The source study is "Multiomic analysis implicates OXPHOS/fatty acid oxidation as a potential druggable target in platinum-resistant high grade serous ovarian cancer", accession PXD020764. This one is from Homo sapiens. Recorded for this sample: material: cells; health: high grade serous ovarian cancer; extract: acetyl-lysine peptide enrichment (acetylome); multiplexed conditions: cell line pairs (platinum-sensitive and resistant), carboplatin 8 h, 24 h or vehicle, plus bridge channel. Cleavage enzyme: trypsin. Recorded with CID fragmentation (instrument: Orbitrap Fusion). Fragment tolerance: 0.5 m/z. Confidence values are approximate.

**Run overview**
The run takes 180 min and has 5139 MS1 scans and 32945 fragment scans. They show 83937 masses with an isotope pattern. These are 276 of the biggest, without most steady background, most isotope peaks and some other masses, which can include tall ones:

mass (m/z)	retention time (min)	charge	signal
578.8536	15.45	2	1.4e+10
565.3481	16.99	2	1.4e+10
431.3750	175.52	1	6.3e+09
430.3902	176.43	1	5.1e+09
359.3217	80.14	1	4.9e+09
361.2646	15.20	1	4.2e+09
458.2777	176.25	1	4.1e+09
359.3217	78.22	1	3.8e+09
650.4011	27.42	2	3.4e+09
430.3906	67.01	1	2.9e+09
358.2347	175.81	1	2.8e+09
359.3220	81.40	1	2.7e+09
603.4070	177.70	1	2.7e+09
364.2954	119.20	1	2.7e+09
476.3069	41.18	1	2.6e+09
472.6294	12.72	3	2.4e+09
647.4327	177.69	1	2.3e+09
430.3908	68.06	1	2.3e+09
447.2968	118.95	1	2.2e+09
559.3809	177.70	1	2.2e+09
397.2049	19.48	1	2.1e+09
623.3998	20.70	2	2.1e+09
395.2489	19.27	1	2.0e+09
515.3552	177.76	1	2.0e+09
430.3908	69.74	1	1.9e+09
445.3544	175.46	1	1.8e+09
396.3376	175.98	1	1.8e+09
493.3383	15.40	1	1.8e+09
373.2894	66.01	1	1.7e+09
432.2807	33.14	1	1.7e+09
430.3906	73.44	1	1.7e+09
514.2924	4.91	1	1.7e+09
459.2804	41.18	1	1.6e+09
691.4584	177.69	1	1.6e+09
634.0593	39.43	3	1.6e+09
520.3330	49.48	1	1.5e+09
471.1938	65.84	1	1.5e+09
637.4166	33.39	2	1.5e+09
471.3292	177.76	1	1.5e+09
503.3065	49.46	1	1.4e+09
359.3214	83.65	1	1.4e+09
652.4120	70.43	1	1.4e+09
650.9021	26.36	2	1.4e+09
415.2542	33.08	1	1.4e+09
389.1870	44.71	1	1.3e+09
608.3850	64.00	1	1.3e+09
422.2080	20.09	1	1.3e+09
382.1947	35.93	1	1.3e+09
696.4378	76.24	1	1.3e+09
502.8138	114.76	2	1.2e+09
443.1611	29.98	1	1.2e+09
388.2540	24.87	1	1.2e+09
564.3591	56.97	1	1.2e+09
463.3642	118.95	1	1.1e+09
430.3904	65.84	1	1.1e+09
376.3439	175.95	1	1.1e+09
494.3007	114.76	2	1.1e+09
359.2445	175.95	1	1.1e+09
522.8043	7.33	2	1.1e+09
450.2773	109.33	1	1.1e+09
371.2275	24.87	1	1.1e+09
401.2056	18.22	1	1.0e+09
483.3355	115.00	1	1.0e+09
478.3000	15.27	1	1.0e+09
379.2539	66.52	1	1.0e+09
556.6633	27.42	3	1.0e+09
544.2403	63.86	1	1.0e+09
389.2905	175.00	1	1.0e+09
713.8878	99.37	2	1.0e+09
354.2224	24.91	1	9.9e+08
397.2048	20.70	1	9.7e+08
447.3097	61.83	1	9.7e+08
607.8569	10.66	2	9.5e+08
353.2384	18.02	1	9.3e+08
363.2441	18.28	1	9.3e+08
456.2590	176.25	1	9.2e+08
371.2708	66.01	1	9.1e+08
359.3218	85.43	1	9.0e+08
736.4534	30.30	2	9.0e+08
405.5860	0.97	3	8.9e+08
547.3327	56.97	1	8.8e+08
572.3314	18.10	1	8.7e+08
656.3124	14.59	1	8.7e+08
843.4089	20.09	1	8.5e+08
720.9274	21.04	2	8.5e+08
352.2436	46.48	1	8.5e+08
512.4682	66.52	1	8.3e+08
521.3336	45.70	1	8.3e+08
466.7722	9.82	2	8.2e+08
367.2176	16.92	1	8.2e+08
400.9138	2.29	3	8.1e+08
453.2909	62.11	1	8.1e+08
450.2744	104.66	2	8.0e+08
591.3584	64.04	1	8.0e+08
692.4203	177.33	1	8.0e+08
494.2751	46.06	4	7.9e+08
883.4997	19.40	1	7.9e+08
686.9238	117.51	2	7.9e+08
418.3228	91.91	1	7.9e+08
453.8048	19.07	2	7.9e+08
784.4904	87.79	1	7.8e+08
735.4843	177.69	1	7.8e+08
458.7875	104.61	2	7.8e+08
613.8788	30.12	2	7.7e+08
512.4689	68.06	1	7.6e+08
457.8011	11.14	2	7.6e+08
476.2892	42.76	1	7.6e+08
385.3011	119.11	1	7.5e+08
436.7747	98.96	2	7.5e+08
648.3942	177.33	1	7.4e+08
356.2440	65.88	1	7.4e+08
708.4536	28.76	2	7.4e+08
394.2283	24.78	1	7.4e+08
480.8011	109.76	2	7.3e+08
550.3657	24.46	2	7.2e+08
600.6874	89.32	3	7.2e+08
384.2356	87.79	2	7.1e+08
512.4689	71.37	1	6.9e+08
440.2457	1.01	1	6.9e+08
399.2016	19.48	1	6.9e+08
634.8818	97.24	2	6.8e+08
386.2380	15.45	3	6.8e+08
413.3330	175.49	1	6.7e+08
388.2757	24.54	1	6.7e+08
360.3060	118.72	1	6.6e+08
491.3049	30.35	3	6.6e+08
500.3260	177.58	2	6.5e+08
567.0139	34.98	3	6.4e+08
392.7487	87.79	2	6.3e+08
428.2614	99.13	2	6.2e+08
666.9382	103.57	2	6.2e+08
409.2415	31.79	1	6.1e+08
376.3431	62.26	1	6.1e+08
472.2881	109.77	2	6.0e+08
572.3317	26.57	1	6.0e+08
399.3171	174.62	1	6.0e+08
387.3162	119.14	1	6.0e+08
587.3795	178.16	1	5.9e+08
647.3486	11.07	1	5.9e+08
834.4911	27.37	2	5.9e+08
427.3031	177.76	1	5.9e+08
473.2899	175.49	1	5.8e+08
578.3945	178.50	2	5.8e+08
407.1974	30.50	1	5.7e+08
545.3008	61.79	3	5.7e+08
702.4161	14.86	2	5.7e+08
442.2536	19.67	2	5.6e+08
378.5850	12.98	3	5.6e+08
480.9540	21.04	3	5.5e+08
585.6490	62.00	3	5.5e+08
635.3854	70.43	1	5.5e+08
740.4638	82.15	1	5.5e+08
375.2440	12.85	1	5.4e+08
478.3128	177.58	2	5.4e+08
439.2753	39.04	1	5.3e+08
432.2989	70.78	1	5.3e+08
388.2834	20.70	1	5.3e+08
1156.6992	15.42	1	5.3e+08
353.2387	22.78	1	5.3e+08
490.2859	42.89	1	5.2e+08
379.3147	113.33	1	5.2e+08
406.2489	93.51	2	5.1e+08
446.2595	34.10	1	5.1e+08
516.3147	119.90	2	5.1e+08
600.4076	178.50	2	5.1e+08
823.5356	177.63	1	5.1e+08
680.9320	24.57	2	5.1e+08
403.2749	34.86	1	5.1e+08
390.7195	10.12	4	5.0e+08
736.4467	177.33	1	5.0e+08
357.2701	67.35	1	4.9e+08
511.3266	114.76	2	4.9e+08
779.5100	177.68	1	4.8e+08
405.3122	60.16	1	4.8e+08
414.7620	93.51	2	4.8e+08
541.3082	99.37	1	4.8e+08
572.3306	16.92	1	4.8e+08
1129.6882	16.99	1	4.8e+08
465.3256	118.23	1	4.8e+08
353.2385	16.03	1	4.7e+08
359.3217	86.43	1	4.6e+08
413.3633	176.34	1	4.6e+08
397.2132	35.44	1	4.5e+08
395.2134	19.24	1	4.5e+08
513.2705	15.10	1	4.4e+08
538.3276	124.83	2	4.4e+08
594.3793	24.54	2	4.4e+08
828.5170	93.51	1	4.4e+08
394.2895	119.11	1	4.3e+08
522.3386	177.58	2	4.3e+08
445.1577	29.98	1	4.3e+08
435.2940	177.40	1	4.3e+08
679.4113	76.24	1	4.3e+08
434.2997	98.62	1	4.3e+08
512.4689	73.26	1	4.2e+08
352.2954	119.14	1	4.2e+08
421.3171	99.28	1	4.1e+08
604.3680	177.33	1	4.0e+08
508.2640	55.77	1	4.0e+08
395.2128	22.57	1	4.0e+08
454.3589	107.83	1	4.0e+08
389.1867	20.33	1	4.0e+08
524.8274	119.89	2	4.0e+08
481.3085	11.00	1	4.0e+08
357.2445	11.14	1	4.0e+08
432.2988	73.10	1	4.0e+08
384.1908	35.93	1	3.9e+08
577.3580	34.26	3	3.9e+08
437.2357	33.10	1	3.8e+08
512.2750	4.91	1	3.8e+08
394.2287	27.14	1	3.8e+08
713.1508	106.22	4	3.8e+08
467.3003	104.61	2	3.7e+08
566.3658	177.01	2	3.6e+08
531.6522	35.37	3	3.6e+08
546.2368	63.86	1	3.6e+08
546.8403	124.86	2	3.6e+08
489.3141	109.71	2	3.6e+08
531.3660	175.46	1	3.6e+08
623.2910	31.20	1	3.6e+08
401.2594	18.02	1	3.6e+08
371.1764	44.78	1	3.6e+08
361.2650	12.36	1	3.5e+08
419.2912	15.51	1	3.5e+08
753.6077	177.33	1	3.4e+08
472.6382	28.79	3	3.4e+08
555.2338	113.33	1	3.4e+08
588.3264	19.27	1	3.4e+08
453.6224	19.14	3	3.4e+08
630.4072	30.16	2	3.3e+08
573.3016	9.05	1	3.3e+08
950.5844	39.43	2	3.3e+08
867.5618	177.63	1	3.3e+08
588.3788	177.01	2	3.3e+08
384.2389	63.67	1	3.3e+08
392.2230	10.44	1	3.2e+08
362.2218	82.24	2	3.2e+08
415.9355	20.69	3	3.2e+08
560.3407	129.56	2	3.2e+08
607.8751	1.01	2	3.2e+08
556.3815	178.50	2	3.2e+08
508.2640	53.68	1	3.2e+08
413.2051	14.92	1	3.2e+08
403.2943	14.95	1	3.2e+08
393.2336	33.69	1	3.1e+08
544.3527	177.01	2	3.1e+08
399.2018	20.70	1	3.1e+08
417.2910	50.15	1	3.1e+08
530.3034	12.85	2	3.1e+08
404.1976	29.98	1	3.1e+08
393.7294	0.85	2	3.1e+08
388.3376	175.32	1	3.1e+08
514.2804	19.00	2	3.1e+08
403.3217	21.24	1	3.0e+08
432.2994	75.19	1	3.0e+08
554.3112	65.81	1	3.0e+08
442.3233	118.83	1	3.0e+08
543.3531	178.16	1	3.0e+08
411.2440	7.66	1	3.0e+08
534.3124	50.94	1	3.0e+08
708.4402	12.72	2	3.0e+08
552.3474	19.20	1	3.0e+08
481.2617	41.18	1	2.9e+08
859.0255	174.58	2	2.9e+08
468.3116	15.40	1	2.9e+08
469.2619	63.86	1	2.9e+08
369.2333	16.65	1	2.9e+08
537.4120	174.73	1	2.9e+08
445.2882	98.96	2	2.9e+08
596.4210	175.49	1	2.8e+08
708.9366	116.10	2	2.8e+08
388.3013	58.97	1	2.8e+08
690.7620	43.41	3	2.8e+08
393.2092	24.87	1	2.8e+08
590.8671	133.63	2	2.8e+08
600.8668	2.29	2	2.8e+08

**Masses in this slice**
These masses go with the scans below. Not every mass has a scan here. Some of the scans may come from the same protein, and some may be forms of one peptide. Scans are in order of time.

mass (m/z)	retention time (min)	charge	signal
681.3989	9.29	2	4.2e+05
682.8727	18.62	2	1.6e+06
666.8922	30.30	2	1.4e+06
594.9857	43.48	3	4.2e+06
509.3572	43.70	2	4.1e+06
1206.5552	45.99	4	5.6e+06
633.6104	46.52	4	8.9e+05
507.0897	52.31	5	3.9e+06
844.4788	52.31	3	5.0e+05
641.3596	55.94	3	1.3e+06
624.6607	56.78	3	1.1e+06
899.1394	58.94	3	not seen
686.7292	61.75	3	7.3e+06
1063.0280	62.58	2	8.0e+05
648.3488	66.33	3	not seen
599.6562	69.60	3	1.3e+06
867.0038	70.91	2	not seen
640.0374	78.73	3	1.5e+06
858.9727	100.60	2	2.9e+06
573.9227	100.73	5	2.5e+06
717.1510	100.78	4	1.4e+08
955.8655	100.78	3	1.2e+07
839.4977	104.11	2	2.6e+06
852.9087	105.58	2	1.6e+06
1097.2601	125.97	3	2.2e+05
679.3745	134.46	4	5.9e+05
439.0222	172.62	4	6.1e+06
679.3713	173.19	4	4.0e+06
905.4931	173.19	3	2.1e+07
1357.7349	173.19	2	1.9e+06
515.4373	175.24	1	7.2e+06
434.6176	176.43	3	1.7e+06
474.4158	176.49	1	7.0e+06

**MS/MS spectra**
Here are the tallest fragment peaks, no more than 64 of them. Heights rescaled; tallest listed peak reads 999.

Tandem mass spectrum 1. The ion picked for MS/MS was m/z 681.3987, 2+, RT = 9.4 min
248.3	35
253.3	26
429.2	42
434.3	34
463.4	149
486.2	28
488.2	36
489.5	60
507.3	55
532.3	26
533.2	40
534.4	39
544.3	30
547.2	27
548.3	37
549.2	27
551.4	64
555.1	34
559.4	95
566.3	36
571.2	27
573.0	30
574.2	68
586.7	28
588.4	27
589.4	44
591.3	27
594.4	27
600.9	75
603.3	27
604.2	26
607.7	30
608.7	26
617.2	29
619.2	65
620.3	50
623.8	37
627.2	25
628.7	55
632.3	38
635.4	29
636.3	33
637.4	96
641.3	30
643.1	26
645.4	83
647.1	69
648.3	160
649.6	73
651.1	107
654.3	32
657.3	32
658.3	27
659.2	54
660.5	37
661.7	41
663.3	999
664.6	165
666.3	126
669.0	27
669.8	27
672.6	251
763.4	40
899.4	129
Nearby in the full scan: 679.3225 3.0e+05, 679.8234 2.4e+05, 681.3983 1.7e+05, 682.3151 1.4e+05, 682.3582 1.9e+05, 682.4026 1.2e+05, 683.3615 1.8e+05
Candidate sequences: no confident match

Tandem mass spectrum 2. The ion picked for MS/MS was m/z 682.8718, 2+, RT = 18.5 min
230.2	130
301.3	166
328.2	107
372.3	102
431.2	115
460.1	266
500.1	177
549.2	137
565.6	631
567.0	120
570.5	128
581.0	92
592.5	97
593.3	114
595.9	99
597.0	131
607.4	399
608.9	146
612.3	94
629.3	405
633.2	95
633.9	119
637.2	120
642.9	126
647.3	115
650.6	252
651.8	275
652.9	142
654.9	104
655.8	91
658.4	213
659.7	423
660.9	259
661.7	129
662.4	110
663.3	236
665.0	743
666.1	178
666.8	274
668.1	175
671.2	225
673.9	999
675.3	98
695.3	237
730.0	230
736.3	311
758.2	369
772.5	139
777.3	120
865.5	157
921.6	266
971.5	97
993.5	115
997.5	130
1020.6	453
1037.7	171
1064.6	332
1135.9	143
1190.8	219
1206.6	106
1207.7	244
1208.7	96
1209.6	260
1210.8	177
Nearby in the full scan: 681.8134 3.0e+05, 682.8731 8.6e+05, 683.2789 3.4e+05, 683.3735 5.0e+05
Candidate sequences:
* [TMT6plex]-AAQEEYVK[Acetyl]R	firm
Protein: Fructose-bisphosphate aldolase A (ALDOA, P04075)
Labelled peaks:
  673.9 precursor-18(2+)
  1020.6 b7
  629.3 b4
  607.4 y4
  758.2 b5
  1064.6 y8
  736.3 y5
  921.6 b6
  1190.8 b8
  500.1 b3
  301.3 b1
  865.5 y6
  993.5 y7
  328.2 y2-17
  372.3 b2
  612.3 b4-17

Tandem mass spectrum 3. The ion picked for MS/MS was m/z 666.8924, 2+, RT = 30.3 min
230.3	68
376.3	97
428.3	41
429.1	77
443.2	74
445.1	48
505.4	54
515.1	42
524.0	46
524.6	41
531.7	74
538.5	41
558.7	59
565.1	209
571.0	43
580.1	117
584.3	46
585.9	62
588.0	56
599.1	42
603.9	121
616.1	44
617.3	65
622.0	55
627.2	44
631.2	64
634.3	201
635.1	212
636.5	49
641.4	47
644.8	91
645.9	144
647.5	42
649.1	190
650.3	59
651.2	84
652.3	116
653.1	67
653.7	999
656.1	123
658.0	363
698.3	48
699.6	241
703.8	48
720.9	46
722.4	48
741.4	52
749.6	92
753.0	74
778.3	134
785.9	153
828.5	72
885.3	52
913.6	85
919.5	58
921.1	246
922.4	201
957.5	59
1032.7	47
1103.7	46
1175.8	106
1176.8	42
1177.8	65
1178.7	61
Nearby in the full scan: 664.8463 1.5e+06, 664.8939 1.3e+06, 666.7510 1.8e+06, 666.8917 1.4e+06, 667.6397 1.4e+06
Candidate sequences:
* [TMT6plex]-ALK[Acetyl]DEEK[TMT6plex]	firm
Protein: Isoform 2 of Tropomyosin alpha-3 chain (TPM3, P06753-2) (or a close relative)
Labelled peaks:
  658.0 precursor-18(2+)
  699.6 b4
  634.3 y3
  376.3 y1
  749.6 y4
  828.5 b5
  957.5 b6
  919.5 y5
  505.4 y2
  1032.7 y6

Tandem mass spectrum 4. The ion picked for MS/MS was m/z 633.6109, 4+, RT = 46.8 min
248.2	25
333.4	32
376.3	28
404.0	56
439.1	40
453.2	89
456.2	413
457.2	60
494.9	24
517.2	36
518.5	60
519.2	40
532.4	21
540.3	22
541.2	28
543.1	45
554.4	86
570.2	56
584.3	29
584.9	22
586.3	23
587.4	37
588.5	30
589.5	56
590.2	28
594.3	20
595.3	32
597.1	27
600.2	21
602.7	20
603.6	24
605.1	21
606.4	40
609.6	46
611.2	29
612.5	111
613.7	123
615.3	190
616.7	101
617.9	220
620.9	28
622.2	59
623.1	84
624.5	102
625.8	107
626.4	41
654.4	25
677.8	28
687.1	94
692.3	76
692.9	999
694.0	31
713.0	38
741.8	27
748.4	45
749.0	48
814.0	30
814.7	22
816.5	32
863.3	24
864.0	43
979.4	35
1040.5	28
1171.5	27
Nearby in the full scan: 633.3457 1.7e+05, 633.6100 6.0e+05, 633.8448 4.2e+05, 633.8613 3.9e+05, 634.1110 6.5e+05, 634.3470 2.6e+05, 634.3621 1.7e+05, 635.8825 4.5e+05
Candidate sequences:
* [TMT6plex]-RAHVIVMAATNRPNSIDPALR	firm
Protein: Transitional endoplasmic reticulum ATPase (VCP, P55072)
Labelled peaks:
  692.9 b17(3+)
  456.2 y4
  617.9 y11-18(2+)
  613.7 y17(3+)
  616.7 b15(3+)
  453.2 b6(2+)
  554.4 b8(2+) or y5-17
  748.4 y14(2+)
  713.0 y13(2+)
  814.0 y15(2+)
  594.3 b3

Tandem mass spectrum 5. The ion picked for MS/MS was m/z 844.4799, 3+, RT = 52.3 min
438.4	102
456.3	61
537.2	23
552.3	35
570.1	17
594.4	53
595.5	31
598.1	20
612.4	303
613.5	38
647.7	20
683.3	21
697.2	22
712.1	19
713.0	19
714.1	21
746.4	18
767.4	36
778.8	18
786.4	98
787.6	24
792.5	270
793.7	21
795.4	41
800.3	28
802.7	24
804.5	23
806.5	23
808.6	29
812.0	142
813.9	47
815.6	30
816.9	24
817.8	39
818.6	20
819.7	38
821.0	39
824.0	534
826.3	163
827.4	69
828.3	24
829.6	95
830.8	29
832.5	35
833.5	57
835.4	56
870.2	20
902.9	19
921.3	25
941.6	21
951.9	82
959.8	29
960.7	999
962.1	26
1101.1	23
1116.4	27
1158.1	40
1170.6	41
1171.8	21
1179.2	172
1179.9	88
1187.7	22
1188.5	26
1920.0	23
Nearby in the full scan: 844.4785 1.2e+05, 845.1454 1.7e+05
Candidate sequences:
* [TMT6plex]-AHVIVMAATNRPNSIDPALRR	firm
Protein: Transitional endoplasmic reticulum ATPase (VCP, P55072)
Labelled peaks:
  960.7 b16(2+)
  612.4 y5
  1179.2 b20(2+)
  826.3 y15(2+)
  438.4 b2
  951.9 b16-18(2+) or b7
  613.5 y5 iso1
  1116.4 y20(2+)
  1920.0 b16
  941.6 y17(2+)

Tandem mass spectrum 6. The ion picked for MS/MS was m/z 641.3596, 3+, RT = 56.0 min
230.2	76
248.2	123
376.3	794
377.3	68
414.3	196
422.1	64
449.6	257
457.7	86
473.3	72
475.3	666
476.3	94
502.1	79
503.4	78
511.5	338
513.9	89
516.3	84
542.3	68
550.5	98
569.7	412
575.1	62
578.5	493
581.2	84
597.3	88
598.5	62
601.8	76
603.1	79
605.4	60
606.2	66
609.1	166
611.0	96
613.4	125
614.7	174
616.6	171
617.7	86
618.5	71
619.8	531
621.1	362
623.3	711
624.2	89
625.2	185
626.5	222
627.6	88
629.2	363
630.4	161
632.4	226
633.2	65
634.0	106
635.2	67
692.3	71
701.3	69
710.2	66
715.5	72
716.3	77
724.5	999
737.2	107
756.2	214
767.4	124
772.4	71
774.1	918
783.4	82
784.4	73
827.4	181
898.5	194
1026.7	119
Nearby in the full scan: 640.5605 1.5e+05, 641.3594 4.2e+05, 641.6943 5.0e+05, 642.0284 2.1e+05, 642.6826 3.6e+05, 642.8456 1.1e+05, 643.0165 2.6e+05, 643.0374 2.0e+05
Candidate sequences:
* [TMT6plex]-ENLK[Acetyl]AAQEEYVK[TMT6plex]	firm
Protein: Fructose-bisphosphate aldolase A (ALDOA, P04075)
Labelled peaks:
  724.5 b10(2+)
  774.1 b11(2+)
  376.3 y1
  475.3 y2
  578.5 b8(2+)
  449.6 b6(2+)
  414.3 b5(2+)
  898.5 b6
  827.4 b5
  767.4 y4
  634.0 b9-18(2+)
  476.3 y2 iso1
  513.9 b7(2+)
  473.3 b2
  715.5 b10-18(2+)
  377.3 y1 iso1

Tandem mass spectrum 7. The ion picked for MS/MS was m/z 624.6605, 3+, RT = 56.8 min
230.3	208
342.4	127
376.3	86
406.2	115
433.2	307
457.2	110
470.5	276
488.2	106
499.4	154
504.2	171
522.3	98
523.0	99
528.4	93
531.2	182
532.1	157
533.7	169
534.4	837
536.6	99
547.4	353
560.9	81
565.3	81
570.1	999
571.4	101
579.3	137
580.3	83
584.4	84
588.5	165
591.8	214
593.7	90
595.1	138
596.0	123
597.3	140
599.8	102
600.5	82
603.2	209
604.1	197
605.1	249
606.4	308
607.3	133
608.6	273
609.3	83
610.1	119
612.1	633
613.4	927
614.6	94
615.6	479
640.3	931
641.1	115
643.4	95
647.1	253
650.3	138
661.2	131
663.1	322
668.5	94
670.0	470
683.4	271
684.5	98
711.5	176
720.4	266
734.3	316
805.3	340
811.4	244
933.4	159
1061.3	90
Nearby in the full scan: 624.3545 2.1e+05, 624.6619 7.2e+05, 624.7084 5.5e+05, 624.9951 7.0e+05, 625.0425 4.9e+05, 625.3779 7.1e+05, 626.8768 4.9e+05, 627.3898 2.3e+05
Candidate sequences:
* [TMT6plex]-IQVLQQQADDAEER	firm
Protein: Isoform 2 of Tropomyosin alpha-3 chain (TPM3, P06753-2) (or a close relative)
Labelled peaks:
  570.1 b8(2+)
  534.4 b7(2+)
  805.3 y7
  734.3 y6
  433.2 y3
  683.4 b4
  720.4 b11(2+)
  811.4 b5
  531.2 y9(2+)
  711.5 b11-18(2+)
  504.2 y4
  933.4 y8
  595.1 y10(2+)
  684.5 b4 iso1
  1061.3 y9
  560.9 b8-18(2+)

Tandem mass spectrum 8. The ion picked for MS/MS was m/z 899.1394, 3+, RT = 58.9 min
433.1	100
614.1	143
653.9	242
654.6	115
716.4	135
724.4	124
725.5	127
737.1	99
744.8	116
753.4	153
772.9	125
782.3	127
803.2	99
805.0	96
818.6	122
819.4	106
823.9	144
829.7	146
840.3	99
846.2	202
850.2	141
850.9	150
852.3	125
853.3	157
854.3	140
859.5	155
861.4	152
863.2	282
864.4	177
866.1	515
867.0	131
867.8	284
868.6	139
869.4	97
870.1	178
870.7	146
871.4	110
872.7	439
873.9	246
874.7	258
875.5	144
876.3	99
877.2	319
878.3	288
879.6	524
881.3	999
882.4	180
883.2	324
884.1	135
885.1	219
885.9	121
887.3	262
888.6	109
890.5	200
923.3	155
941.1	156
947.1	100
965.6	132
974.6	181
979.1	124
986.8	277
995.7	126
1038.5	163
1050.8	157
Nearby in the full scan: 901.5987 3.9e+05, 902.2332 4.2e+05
Candidate sequences:
* [TMT6plex]-DGHHHYEGAVVILDAGAQYGK[TMT6plex]	good
Protein: GMP synthase [glutamine-hydrolyzing] (GMPS, P49915)
Labelled peaks:
  986.8 b17(2+)
  1038.5 y8
  1050.8 b18(2+)
  829.7 b13(2+)
  716.4 b11(2+)
  772.9 b12(2+)
  724.4 y4
  433.1 y2

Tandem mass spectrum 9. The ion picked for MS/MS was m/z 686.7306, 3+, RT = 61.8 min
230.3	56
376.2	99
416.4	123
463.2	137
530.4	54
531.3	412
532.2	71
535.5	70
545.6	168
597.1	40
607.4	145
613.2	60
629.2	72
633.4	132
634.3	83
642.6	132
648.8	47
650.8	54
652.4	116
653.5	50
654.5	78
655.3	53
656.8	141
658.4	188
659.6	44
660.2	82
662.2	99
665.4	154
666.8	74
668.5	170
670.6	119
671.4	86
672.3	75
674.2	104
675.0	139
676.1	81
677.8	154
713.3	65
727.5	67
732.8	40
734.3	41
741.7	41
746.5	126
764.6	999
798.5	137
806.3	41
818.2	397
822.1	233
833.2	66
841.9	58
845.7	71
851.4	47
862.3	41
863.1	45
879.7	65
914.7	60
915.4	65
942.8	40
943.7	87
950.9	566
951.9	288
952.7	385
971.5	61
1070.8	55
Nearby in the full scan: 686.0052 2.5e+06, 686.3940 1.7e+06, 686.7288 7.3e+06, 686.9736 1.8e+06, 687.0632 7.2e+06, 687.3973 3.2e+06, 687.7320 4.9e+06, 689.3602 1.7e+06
Candidate sequences:
* [TMT6plex]-ADDGRPFPQVIK[Acetyl]SK[TMT6plex]	firm
Protein: Fructose-bisphosphate aldolase A (ALDOA, P04075)
Labelled peaks:
  764.6 y11(2+)
  531.3 b3
  822.1 y12(2+)
  607.4 b9(2+)
  656.8 b10(2+)
  463.2 y2
  798.5 b12(2+)
  633.4 y3
  746.5 y4
  416.4 b2
  376.2 y1
  532.2 b3 iso1
  713.3 b11(2+)
  841.9 b13(2+)
  1070.8 y7

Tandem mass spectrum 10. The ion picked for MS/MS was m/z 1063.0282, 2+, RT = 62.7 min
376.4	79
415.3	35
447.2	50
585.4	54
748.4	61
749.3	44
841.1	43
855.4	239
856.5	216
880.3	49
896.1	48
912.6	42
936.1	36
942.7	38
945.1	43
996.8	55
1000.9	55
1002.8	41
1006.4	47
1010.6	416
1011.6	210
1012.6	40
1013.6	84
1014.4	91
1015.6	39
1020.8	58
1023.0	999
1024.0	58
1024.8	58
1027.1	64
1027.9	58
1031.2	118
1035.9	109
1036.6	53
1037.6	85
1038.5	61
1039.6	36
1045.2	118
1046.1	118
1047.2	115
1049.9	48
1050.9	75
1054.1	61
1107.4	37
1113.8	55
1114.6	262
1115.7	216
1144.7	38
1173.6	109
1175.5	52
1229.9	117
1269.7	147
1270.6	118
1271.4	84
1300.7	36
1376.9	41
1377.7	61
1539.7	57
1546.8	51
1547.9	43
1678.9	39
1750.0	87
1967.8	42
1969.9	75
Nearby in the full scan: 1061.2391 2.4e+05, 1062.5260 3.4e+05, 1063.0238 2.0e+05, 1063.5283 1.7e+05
Candidate sequences:
* [TMT6plex]-GQK[Acetyl]YFDSGDYNMAK[TMT6plex] via the M+1 peak	firm
Protein: cAMP-regulated phosphoprotein 19 (ARPP19, P56211) (or a close relative)
Labelled peaks:
  1010.6 b6
  1114.6 y8
  855.4 y5
  1115.7 y8 iso1
  1011.6 b6 iso1
  1269.7 b9
  1270.6 b9 iso1
  1229.9 y9
  376.4 y1
  748.4 b4
  1539.7 y11
  585.4 b3
  1546.8 b11
  447.2 y2
  1547.9 b11 iso1
  1376.9 y10
  415.3 b2

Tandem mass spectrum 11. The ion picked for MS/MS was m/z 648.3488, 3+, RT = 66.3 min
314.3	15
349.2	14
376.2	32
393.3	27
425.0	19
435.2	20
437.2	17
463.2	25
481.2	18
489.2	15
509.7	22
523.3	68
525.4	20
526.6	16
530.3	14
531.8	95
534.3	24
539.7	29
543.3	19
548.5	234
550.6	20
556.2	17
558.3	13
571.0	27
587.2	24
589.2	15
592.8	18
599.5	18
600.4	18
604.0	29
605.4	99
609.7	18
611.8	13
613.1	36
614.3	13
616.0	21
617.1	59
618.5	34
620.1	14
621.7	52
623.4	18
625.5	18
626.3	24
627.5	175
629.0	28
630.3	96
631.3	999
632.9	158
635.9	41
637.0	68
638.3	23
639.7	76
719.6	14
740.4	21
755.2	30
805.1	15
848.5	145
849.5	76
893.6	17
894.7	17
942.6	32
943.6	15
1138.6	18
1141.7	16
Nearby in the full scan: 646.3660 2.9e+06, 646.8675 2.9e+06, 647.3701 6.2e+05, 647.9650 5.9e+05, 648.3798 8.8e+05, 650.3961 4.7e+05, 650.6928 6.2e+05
Candidate sequences:
* [TMT6plex]-YPHLGQK[Acetyl]PGGSDFLR	firm
Protein: cAMP-regulated phosphoprotein 19 (ARPP19, P56211)
Labelled peaks:
  548.5 b7(2+)
  627.5 b3
  848.5 y8
  849.5 y8 iso1
  376.2 y7(2+)
  755.2 b12(2+)
  393.3 b1
  509.7 y9(2+)
  740.4 b4

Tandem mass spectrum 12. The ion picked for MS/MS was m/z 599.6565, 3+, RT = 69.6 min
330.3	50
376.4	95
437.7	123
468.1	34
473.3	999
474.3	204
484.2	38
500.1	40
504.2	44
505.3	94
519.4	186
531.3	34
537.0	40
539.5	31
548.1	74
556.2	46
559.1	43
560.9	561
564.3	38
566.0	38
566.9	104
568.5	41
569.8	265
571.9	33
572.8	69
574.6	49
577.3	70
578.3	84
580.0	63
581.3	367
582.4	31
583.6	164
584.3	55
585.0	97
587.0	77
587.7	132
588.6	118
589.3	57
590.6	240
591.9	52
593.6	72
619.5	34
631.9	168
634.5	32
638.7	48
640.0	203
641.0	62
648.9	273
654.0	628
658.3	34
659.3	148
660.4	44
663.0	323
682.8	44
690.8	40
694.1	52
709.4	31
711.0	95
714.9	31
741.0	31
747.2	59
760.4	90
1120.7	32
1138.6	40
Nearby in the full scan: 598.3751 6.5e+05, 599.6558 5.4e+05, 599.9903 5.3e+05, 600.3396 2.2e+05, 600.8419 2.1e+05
Candidate sequences:
* [TMT6plex]-THWGYYTWPK[TMT6plex]	firm
Protein: Proteasome activator complex subunit 4 (PSME4, Q14997)
Labelled peaks:
  473.3 y2
  654.0 b8-18(2+)
  560.9 b7-18(2+)
  663.0 b8(2+)
  569.8 b7(2+)
  474.3 y2 iso1
  519.4 b6(2+)
  659.3 y3
  437.7 b5(2+)
  711.0 b9(2+) or b4
  376.4 y1
  760.4 y4
  660.4 y3 iso1
  1138.6 b7
  468.1 b2

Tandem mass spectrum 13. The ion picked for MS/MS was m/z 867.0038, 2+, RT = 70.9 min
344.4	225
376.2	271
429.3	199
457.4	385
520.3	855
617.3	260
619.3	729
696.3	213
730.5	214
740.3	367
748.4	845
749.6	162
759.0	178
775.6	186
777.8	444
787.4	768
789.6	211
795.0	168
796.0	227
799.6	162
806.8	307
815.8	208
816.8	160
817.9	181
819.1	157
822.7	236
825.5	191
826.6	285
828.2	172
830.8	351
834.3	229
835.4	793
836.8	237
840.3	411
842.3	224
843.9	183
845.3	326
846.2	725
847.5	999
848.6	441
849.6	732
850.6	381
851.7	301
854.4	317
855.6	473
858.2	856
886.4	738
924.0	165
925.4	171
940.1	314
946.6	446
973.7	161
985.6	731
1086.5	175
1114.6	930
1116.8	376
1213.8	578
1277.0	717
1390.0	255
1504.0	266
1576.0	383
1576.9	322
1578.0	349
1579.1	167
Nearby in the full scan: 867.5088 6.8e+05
Candidate sequences:
* [TMT6plex]-NIC[Carbamidomethyl]K[Acetyl]VVEVGSK[TMT6plex]	firm
Protein: Pyruvate kinase PKM (PKM, P14618)
Labelled peaks:
  847.5 y6
  1114.6 b7
  858.2 precursor-18(2+)
  520.3 y3
  748.4 y5
  787.4 b4
  886.4 b5
  985.6 b6
  619.3 y4
  1277.0 y9
  1213.8 b8
  946.6 y7
  848.6 y6 iso1
  457.4 b2
  1116.8 y8
  376.2 y1
  617.3 b3
  1390.0 y10
  344.4 b1
  730.5 y5-18
  429.3 a2

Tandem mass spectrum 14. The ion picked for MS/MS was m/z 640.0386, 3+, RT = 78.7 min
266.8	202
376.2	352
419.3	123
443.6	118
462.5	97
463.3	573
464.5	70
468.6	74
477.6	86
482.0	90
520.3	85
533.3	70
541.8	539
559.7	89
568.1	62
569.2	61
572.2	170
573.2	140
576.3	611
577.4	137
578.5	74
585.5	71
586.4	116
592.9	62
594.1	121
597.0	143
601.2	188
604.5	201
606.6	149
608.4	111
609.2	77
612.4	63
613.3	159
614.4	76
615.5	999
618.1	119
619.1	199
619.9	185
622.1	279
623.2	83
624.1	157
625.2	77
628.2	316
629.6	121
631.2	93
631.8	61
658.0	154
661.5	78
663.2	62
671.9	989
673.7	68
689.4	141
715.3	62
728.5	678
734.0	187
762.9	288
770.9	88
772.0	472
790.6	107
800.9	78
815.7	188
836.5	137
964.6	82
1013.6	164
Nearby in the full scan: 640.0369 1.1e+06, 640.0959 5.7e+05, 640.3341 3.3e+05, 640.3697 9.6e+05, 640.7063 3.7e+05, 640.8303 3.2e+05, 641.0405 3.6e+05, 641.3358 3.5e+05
Candidate sequences:
* [TMT6plex]-AGHVC[Carbamidomethyl]TVQFLISK[TMT6plex]	firm
Protein: Ankyrin repeat domain-containing protein 17 (ANKRD17, O75179)
Labelled peaks:
  615.5 b9(2+)
  671.9 b10(2+)
  728.5 b11(2+)
  576.3 y3
  463.3 y2
  541.8 b8(2+)
  772.0 b12(2+)
  376.2 y1
  762.9 b12-18(2+)
  689.4 y4
  577.4 y3 iso1
  836.5 y5
  477.6 b7(2+)
  964.6 y6

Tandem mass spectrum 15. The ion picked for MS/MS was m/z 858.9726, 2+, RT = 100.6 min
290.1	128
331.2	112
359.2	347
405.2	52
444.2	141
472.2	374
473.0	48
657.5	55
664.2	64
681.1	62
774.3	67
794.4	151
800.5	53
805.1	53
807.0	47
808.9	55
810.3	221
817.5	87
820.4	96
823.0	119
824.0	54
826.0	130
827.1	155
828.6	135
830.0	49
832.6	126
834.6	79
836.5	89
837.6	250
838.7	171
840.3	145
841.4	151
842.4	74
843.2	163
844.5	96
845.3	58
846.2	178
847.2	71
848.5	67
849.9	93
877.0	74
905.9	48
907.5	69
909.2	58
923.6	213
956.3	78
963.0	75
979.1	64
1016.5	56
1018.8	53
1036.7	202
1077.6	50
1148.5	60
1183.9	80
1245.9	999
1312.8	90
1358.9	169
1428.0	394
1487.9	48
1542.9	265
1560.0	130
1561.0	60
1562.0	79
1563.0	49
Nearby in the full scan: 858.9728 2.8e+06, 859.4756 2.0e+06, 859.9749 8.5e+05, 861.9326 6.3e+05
Candidate sequences:
* [TMT6plex]-EIPAK[Acetyl]IIFEDDR	firm
Protein: Adenosine 5'-monophosphoramidase HINT1 (HINT1, P49773)
Labelled peaks:
  1245.9 y10
  1428.0 b10
  472.2 b2
  359.2 b1
  1542.9 b11
  810.3 b5
  923.6 b6
  1036.7 b7
  1358.9 y11
  794.4 y6
  444.2 a2
  290.1 y2
  331.2 a1
  849.9 precursor-18(2+)
  1312.8 b9
  1183.9 b8
  907.5 y7
  664.2 y5-17
  1148.5 y9
  1018.8 b7-18
  405.2 y3
  1077.6 y8

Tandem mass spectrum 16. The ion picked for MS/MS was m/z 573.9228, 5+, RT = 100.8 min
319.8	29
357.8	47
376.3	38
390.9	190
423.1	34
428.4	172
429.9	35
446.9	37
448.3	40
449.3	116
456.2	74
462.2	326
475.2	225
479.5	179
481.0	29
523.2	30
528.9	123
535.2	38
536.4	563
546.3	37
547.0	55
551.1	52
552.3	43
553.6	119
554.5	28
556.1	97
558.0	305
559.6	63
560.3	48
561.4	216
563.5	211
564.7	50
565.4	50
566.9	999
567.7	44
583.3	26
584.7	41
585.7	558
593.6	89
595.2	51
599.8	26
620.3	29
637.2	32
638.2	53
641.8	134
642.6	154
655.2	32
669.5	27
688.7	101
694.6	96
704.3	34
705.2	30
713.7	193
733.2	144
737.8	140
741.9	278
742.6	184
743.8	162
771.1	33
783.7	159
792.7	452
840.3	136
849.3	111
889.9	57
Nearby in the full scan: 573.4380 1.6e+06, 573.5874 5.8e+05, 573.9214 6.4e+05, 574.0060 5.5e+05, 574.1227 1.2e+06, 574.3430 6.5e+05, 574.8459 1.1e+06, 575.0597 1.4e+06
Candidate sequences:
* [TMT6plex]-K[TMT6plex]GDVVIVLTGWRPGSGFTNTM[Oxidation]R	good
Protein: Pyruvate kinase PKM (PKM, P14618)
Labelled peaks:
  585.7 b7(2+)
  792.7 y14(2+)
  741.9 y13(2+)
  713.7 y12(2+)
  479.5 b5(2+)
  528.9 y14(3+)
  849.3 y15(2+) or b20(3+)
  694.6 b16(3+)
  638.2 y5
  423.1 y3

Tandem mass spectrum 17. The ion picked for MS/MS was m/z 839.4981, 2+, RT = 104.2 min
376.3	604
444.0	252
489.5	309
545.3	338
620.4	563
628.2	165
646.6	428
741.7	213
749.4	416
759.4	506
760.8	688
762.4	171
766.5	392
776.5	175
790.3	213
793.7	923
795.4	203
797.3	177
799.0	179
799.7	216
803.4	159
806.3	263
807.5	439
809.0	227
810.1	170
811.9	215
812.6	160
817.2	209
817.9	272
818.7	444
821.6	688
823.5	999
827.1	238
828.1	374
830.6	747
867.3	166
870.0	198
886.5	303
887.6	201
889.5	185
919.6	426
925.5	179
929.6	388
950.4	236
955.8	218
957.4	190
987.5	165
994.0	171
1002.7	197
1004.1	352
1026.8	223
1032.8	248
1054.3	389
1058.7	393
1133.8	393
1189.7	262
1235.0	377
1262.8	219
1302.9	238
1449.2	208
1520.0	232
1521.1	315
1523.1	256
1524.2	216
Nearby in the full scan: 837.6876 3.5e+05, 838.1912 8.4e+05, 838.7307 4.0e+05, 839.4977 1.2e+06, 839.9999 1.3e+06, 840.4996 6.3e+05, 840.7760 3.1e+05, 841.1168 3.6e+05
Candidate sequences:
* [TMT6plex]-SVETLK[Acetyl]EMIK[TMT6plex]	firm
Protein: Pyruvate kinase PKM (PKM, P14618)
Labelled peaks:
  830.6 precursor-18(2+)
  376.3 y1
  620.4 y3
  759.4 b5
  646.6 b4
  919.6 y5
  749.4 y4
  1133.8 y7
  1058.7 b7
  929.6 b6
  545.3 b3
  489.5 y2
  1189.7 b8
  1032.8 y6
  1302.9 b9
  1262.8 y8
  628.2 b4-18

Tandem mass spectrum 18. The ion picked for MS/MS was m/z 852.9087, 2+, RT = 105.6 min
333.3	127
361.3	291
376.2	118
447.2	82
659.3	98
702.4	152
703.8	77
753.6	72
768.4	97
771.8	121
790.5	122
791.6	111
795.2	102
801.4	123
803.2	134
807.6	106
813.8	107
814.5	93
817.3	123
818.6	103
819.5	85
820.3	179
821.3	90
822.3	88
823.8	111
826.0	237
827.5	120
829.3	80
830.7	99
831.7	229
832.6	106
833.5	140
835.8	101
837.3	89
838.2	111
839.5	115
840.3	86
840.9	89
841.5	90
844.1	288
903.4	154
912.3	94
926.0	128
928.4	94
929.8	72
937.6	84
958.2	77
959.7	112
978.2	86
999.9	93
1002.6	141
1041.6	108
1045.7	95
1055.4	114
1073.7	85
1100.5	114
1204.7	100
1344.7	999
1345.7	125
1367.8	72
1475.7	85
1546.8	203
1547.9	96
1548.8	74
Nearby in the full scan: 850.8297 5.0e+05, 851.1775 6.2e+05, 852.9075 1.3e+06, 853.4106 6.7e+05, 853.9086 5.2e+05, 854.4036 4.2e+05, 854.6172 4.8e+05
Candidate sequences:
* [TMT6plex]-MPFYC[Carbamidomethyl]LYYYR	firm
Protein: Cell division cycle protein 23 homolog (CDC23, Q9UJX2)
Labelled peaks:
  1344.7 y9
  361.3 b1
  844.1 precursor-18(2+)
  333.3 a1
  1345.7 y9 iso1
  1100.5 y7
  1041.6 b6
  1204.7 b7
  768.4 b4
  928.4 b5
  937.6 y6
  1367.8 b8

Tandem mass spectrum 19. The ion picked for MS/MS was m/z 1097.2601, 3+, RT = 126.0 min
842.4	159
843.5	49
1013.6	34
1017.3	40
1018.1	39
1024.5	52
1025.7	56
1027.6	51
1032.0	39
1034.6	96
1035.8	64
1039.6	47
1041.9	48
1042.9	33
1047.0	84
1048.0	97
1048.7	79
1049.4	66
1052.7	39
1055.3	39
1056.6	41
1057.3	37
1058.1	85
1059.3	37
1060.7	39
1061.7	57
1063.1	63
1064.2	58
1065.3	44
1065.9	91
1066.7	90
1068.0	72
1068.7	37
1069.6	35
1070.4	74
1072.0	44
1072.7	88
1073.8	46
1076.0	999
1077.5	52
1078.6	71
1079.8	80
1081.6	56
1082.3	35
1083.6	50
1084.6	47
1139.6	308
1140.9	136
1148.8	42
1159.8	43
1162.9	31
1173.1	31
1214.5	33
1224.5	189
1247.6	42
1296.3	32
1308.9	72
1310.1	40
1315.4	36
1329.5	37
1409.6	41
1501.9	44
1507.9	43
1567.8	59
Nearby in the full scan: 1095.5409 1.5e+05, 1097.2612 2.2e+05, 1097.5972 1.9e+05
Candidate sequences:
* [TMT6plex]-TATESFASDPILYRPVAVALDTK[Acetyl]GPEIR via the M+1 peak	tentative
Protein: Pyruvate kinase PKM (PKM, P14618), if the peptide is right
Labelled peaks:
  1076.0 y19(2+)
  1139.6 b9
  1224.5 b21(2+)
  842.4 y7
  1065.9 b18-18(2+) or b18-17(2+)
  1070.4 y9
  1024.5 b8
  843.5 y7 iso1
  1507.9 y14

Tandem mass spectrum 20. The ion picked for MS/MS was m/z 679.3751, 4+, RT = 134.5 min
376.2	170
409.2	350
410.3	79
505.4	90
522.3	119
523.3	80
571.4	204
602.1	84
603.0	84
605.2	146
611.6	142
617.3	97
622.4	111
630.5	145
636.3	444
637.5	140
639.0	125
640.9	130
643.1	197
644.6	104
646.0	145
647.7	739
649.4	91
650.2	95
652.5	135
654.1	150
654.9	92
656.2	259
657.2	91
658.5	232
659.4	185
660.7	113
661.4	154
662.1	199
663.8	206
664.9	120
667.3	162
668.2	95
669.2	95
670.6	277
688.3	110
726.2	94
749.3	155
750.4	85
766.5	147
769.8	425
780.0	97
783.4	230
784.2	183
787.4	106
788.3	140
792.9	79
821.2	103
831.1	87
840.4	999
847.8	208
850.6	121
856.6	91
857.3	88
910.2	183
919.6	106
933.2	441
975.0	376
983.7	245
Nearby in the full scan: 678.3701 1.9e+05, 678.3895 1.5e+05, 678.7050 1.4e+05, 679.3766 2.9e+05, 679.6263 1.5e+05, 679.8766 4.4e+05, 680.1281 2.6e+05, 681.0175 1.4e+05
Candidate sequences:
* [TMT6plex]-GGWVYVLHPTPELWTLNLPHR	firm
Protein: tRNA (adenine(58)-N(1))-methyltransferase catalytic subunit TRMT61A (TRMT61A, Q96FX7)
Labelled peaks:
  840.4 b13(2+)
  636.3 y5
  933.2 b14(2+)
  409.2 y3
  670.6 b10(2+)
  983.7 b15(2+)
  783.4 b12(2+)
  749.3 y6
  850.6 y7
  522.3 y4
  688.3 y11(2+)
  787.4 y13(2+)
  750.4 y6 iso1
  410.3 y3 iso1

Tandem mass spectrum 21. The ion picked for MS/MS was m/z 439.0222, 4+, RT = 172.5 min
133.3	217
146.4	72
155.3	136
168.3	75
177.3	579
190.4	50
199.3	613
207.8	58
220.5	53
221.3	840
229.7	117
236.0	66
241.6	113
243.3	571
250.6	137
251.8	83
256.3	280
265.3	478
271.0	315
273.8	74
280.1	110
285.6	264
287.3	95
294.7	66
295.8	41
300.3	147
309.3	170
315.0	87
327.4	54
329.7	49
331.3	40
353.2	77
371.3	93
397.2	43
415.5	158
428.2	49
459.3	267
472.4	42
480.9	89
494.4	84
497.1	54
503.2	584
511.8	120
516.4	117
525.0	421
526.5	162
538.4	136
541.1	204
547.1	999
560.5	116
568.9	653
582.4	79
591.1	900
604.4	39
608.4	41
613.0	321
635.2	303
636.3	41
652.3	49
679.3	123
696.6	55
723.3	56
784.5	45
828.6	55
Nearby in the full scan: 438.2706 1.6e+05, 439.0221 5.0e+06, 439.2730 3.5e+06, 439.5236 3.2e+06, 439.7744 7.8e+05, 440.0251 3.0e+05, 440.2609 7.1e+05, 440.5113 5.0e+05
Candidate sequences: unidentified

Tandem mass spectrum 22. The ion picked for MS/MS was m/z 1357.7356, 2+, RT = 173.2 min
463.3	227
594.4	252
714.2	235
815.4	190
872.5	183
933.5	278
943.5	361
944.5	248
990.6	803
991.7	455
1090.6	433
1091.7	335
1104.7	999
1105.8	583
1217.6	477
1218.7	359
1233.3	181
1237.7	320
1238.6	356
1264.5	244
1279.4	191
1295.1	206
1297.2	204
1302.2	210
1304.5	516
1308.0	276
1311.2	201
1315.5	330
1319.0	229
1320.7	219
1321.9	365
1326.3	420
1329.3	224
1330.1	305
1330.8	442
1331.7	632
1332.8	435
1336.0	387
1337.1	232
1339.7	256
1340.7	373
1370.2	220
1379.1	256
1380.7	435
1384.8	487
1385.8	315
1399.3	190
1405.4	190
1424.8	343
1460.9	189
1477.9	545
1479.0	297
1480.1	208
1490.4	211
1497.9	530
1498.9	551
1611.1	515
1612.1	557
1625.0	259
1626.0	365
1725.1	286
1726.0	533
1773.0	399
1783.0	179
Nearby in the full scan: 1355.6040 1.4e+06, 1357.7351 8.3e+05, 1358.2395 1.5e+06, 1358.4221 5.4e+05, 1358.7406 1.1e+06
Candidate sequences:
* [TMT6plex]-AVANETGAFFFLINGPEIMSK[TMT6plex]	firm
Protein: Transitional endoplasmic reticulum ATPase (VCP, P55072)
Labelled peaks:
  1104.7 y8
  990.6 y7
  1105.8 y8 iso1
  1612.1 b13 iso1
  1498.9 b12 iso1
  1477.9 y11
  1497.9 b12
  1611.1 b13
  1384.8 b11
  991.7 y7 iso1
  1330.8 y10
  1090.6 b9
  943.5 b8
  1091.7 b9 iso1
  1237.7 b10
  1385.8 b11 iso1
  1479.0 y11 iso1
  1725.1 b14
  933.5 y6
  1625.0 y12
  594.4 y3
  944.5 b8 iso1
  463.3 y2
  815.4 b6
  1460.9 y11-17
  872.5 b7

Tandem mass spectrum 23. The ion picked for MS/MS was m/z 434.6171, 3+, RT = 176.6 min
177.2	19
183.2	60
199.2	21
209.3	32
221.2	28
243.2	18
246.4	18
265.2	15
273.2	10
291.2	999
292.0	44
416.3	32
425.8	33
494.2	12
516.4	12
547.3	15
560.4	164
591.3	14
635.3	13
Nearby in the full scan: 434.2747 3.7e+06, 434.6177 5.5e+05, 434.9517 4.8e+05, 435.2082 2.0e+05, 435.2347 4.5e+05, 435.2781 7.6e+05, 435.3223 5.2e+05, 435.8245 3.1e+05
Candidate sequences: unidentified

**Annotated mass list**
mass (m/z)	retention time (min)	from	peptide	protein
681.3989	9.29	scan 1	unlabelled	-
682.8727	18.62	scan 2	[TMT6plex]-AAQEEYVK[Acetyl]R	ALDOA
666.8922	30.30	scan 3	[TMT6plex]-ALK[Acetyl]DEEK[TMT6plex]	TPM3 (or a close relative)
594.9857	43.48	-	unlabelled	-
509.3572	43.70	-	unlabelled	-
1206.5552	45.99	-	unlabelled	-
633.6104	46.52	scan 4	[TMT6plex]-RAHVIVMAATNRPNSIDPALR	VCP
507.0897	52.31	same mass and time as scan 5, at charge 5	[TMT6plex]-AHVIVMAATNRPNSIDPALRR	VCP
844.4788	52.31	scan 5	[TMT6plex]-AHVIVMAATNRPNSIDPALRR	VCP
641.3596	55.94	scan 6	[TMT6plex]-ENLK[Acetyl]AAQEEYVK[TMT6plex]	ALDOA
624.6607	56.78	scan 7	[TMT6plex]-IQVLQQQADDAEER	TPM3 (or a close relative)
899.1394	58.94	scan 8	[TMT6plex]-DGHHHYEGAVVILDAGAQYGK[TMT6plex]	GMPS
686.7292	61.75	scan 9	[TMT6plex]-ADDGRPFPQVIK[Acetyl]SK[TMT6plex]	ALDOA
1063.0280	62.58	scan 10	[TMT6plex]-GQK[Acetyl]YFDSGDYNMAK[TMT6plex] via the M+1 peak	ARPP19 (or a close relative)
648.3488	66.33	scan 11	[TMT6plex]-YPHLGQK[Acetyl]PGGSDFLR	ARPP19
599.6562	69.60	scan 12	[TMT6plex]-THWGYYTWPK[TMT6plex]	PSME4
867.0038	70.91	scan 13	[TMT6plex]-NIC[Carbamidomethyl]K[Acetyl]VVEVGSK[TMT6plex]	PKM
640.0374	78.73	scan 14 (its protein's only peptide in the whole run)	[TMT6plex]-AGHVC[Carbamidomethyl]TVQFLISK[TMT6plex]	ANKRD17 (rests on one peptide)
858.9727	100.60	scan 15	[TMT6plex]-EIPAK[Acetyl]IIFEDDR	HINT1
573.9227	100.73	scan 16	[TMT6plex]-K[TMT6plex]GDVVIVLTGWRPGSGFTNTM[Oxidation]R	PKM
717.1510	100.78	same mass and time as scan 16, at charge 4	[TMT6plex]-K[TMT6plex]GDVVIVLTGWRPGSGFTNTM[Oxidation]R	PKM
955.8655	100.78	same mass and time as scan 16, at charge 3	[TMT6plex]-K[TMT6plex]GDVVIVLTGWRPGSGFTNTM[Oxidation]R	PKM
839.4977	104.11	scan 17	[TMT6plex]-SVETLK[Acetyl]EMIK[TMT6plex]	PKM
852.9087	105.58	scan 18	[TMT6plex]-MPFYC[Carbamidomethyl]LYYYR	CDC23
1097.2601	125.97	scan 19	[TMT6plex]-TATESFASDPILYRPVAVALDTK[Acetyl]GPEIR via the M+1 peak (uncertain)	PKM, if the peptide is right
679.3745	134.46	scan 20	[TMT6plex]-GGWVYVLHPTPELWTLNLPHR	TRMT61A
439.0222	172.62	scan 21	unlabelled	-
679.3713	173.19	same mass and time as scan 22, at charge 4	[TMT6plex]-AVANETGAFFFLINGPEIMSK[TMT6plex]	VCP
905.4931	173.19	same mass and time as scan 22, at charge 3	[TMT6plex]-AVANETGAFFFLINGPEIMSK[TMT6plex]	VCP
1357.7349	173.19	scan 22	[TMT6plex]-AVANETGAFFFLINGPEIMSK[TMT6plex]	VCP
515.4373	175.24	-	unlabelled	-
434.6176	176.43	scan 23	unlabelled	-
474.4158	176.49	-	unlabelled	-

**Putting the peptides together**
- Scans 2, 6 and 9: 3 peptides of Fructose-bisphosphate aldolase A (ALDOA, P04075). These scans cover residues 88-101 and 319-331 of its 364 residues.
- Scans 3 and 7: 2 peptides of Isoform 2 of Tropomyosin alpha-3 chain (TPM3, P06753-2). These scans cover residues 14-27 and 98-104 of its 248 residues. Each could also come from a close relative.
- Scans 4, 5 and 22: 3 peptides of Transitional endoplasmic reticulum ATPase (VCP, P55072). These scans cover residues 257-277 and 338-359 of its 806 residues.
- Scans 10 and 11: 2 peptides of cAMP-regulated phosphoprotein 19 (ARPP19, P56211). These scans cover residues 36-50 and 56-69 of its 112 residues. 1 of the peptides could also come from a close relative.
- Scans 13, 16 and 17: 3 peptides of Pyruvate kinase PKM (PKM, P14618). These scans cover residues 57-66, 163-173 and 505-526 of its 531 residues. Scan 19 may belong here too.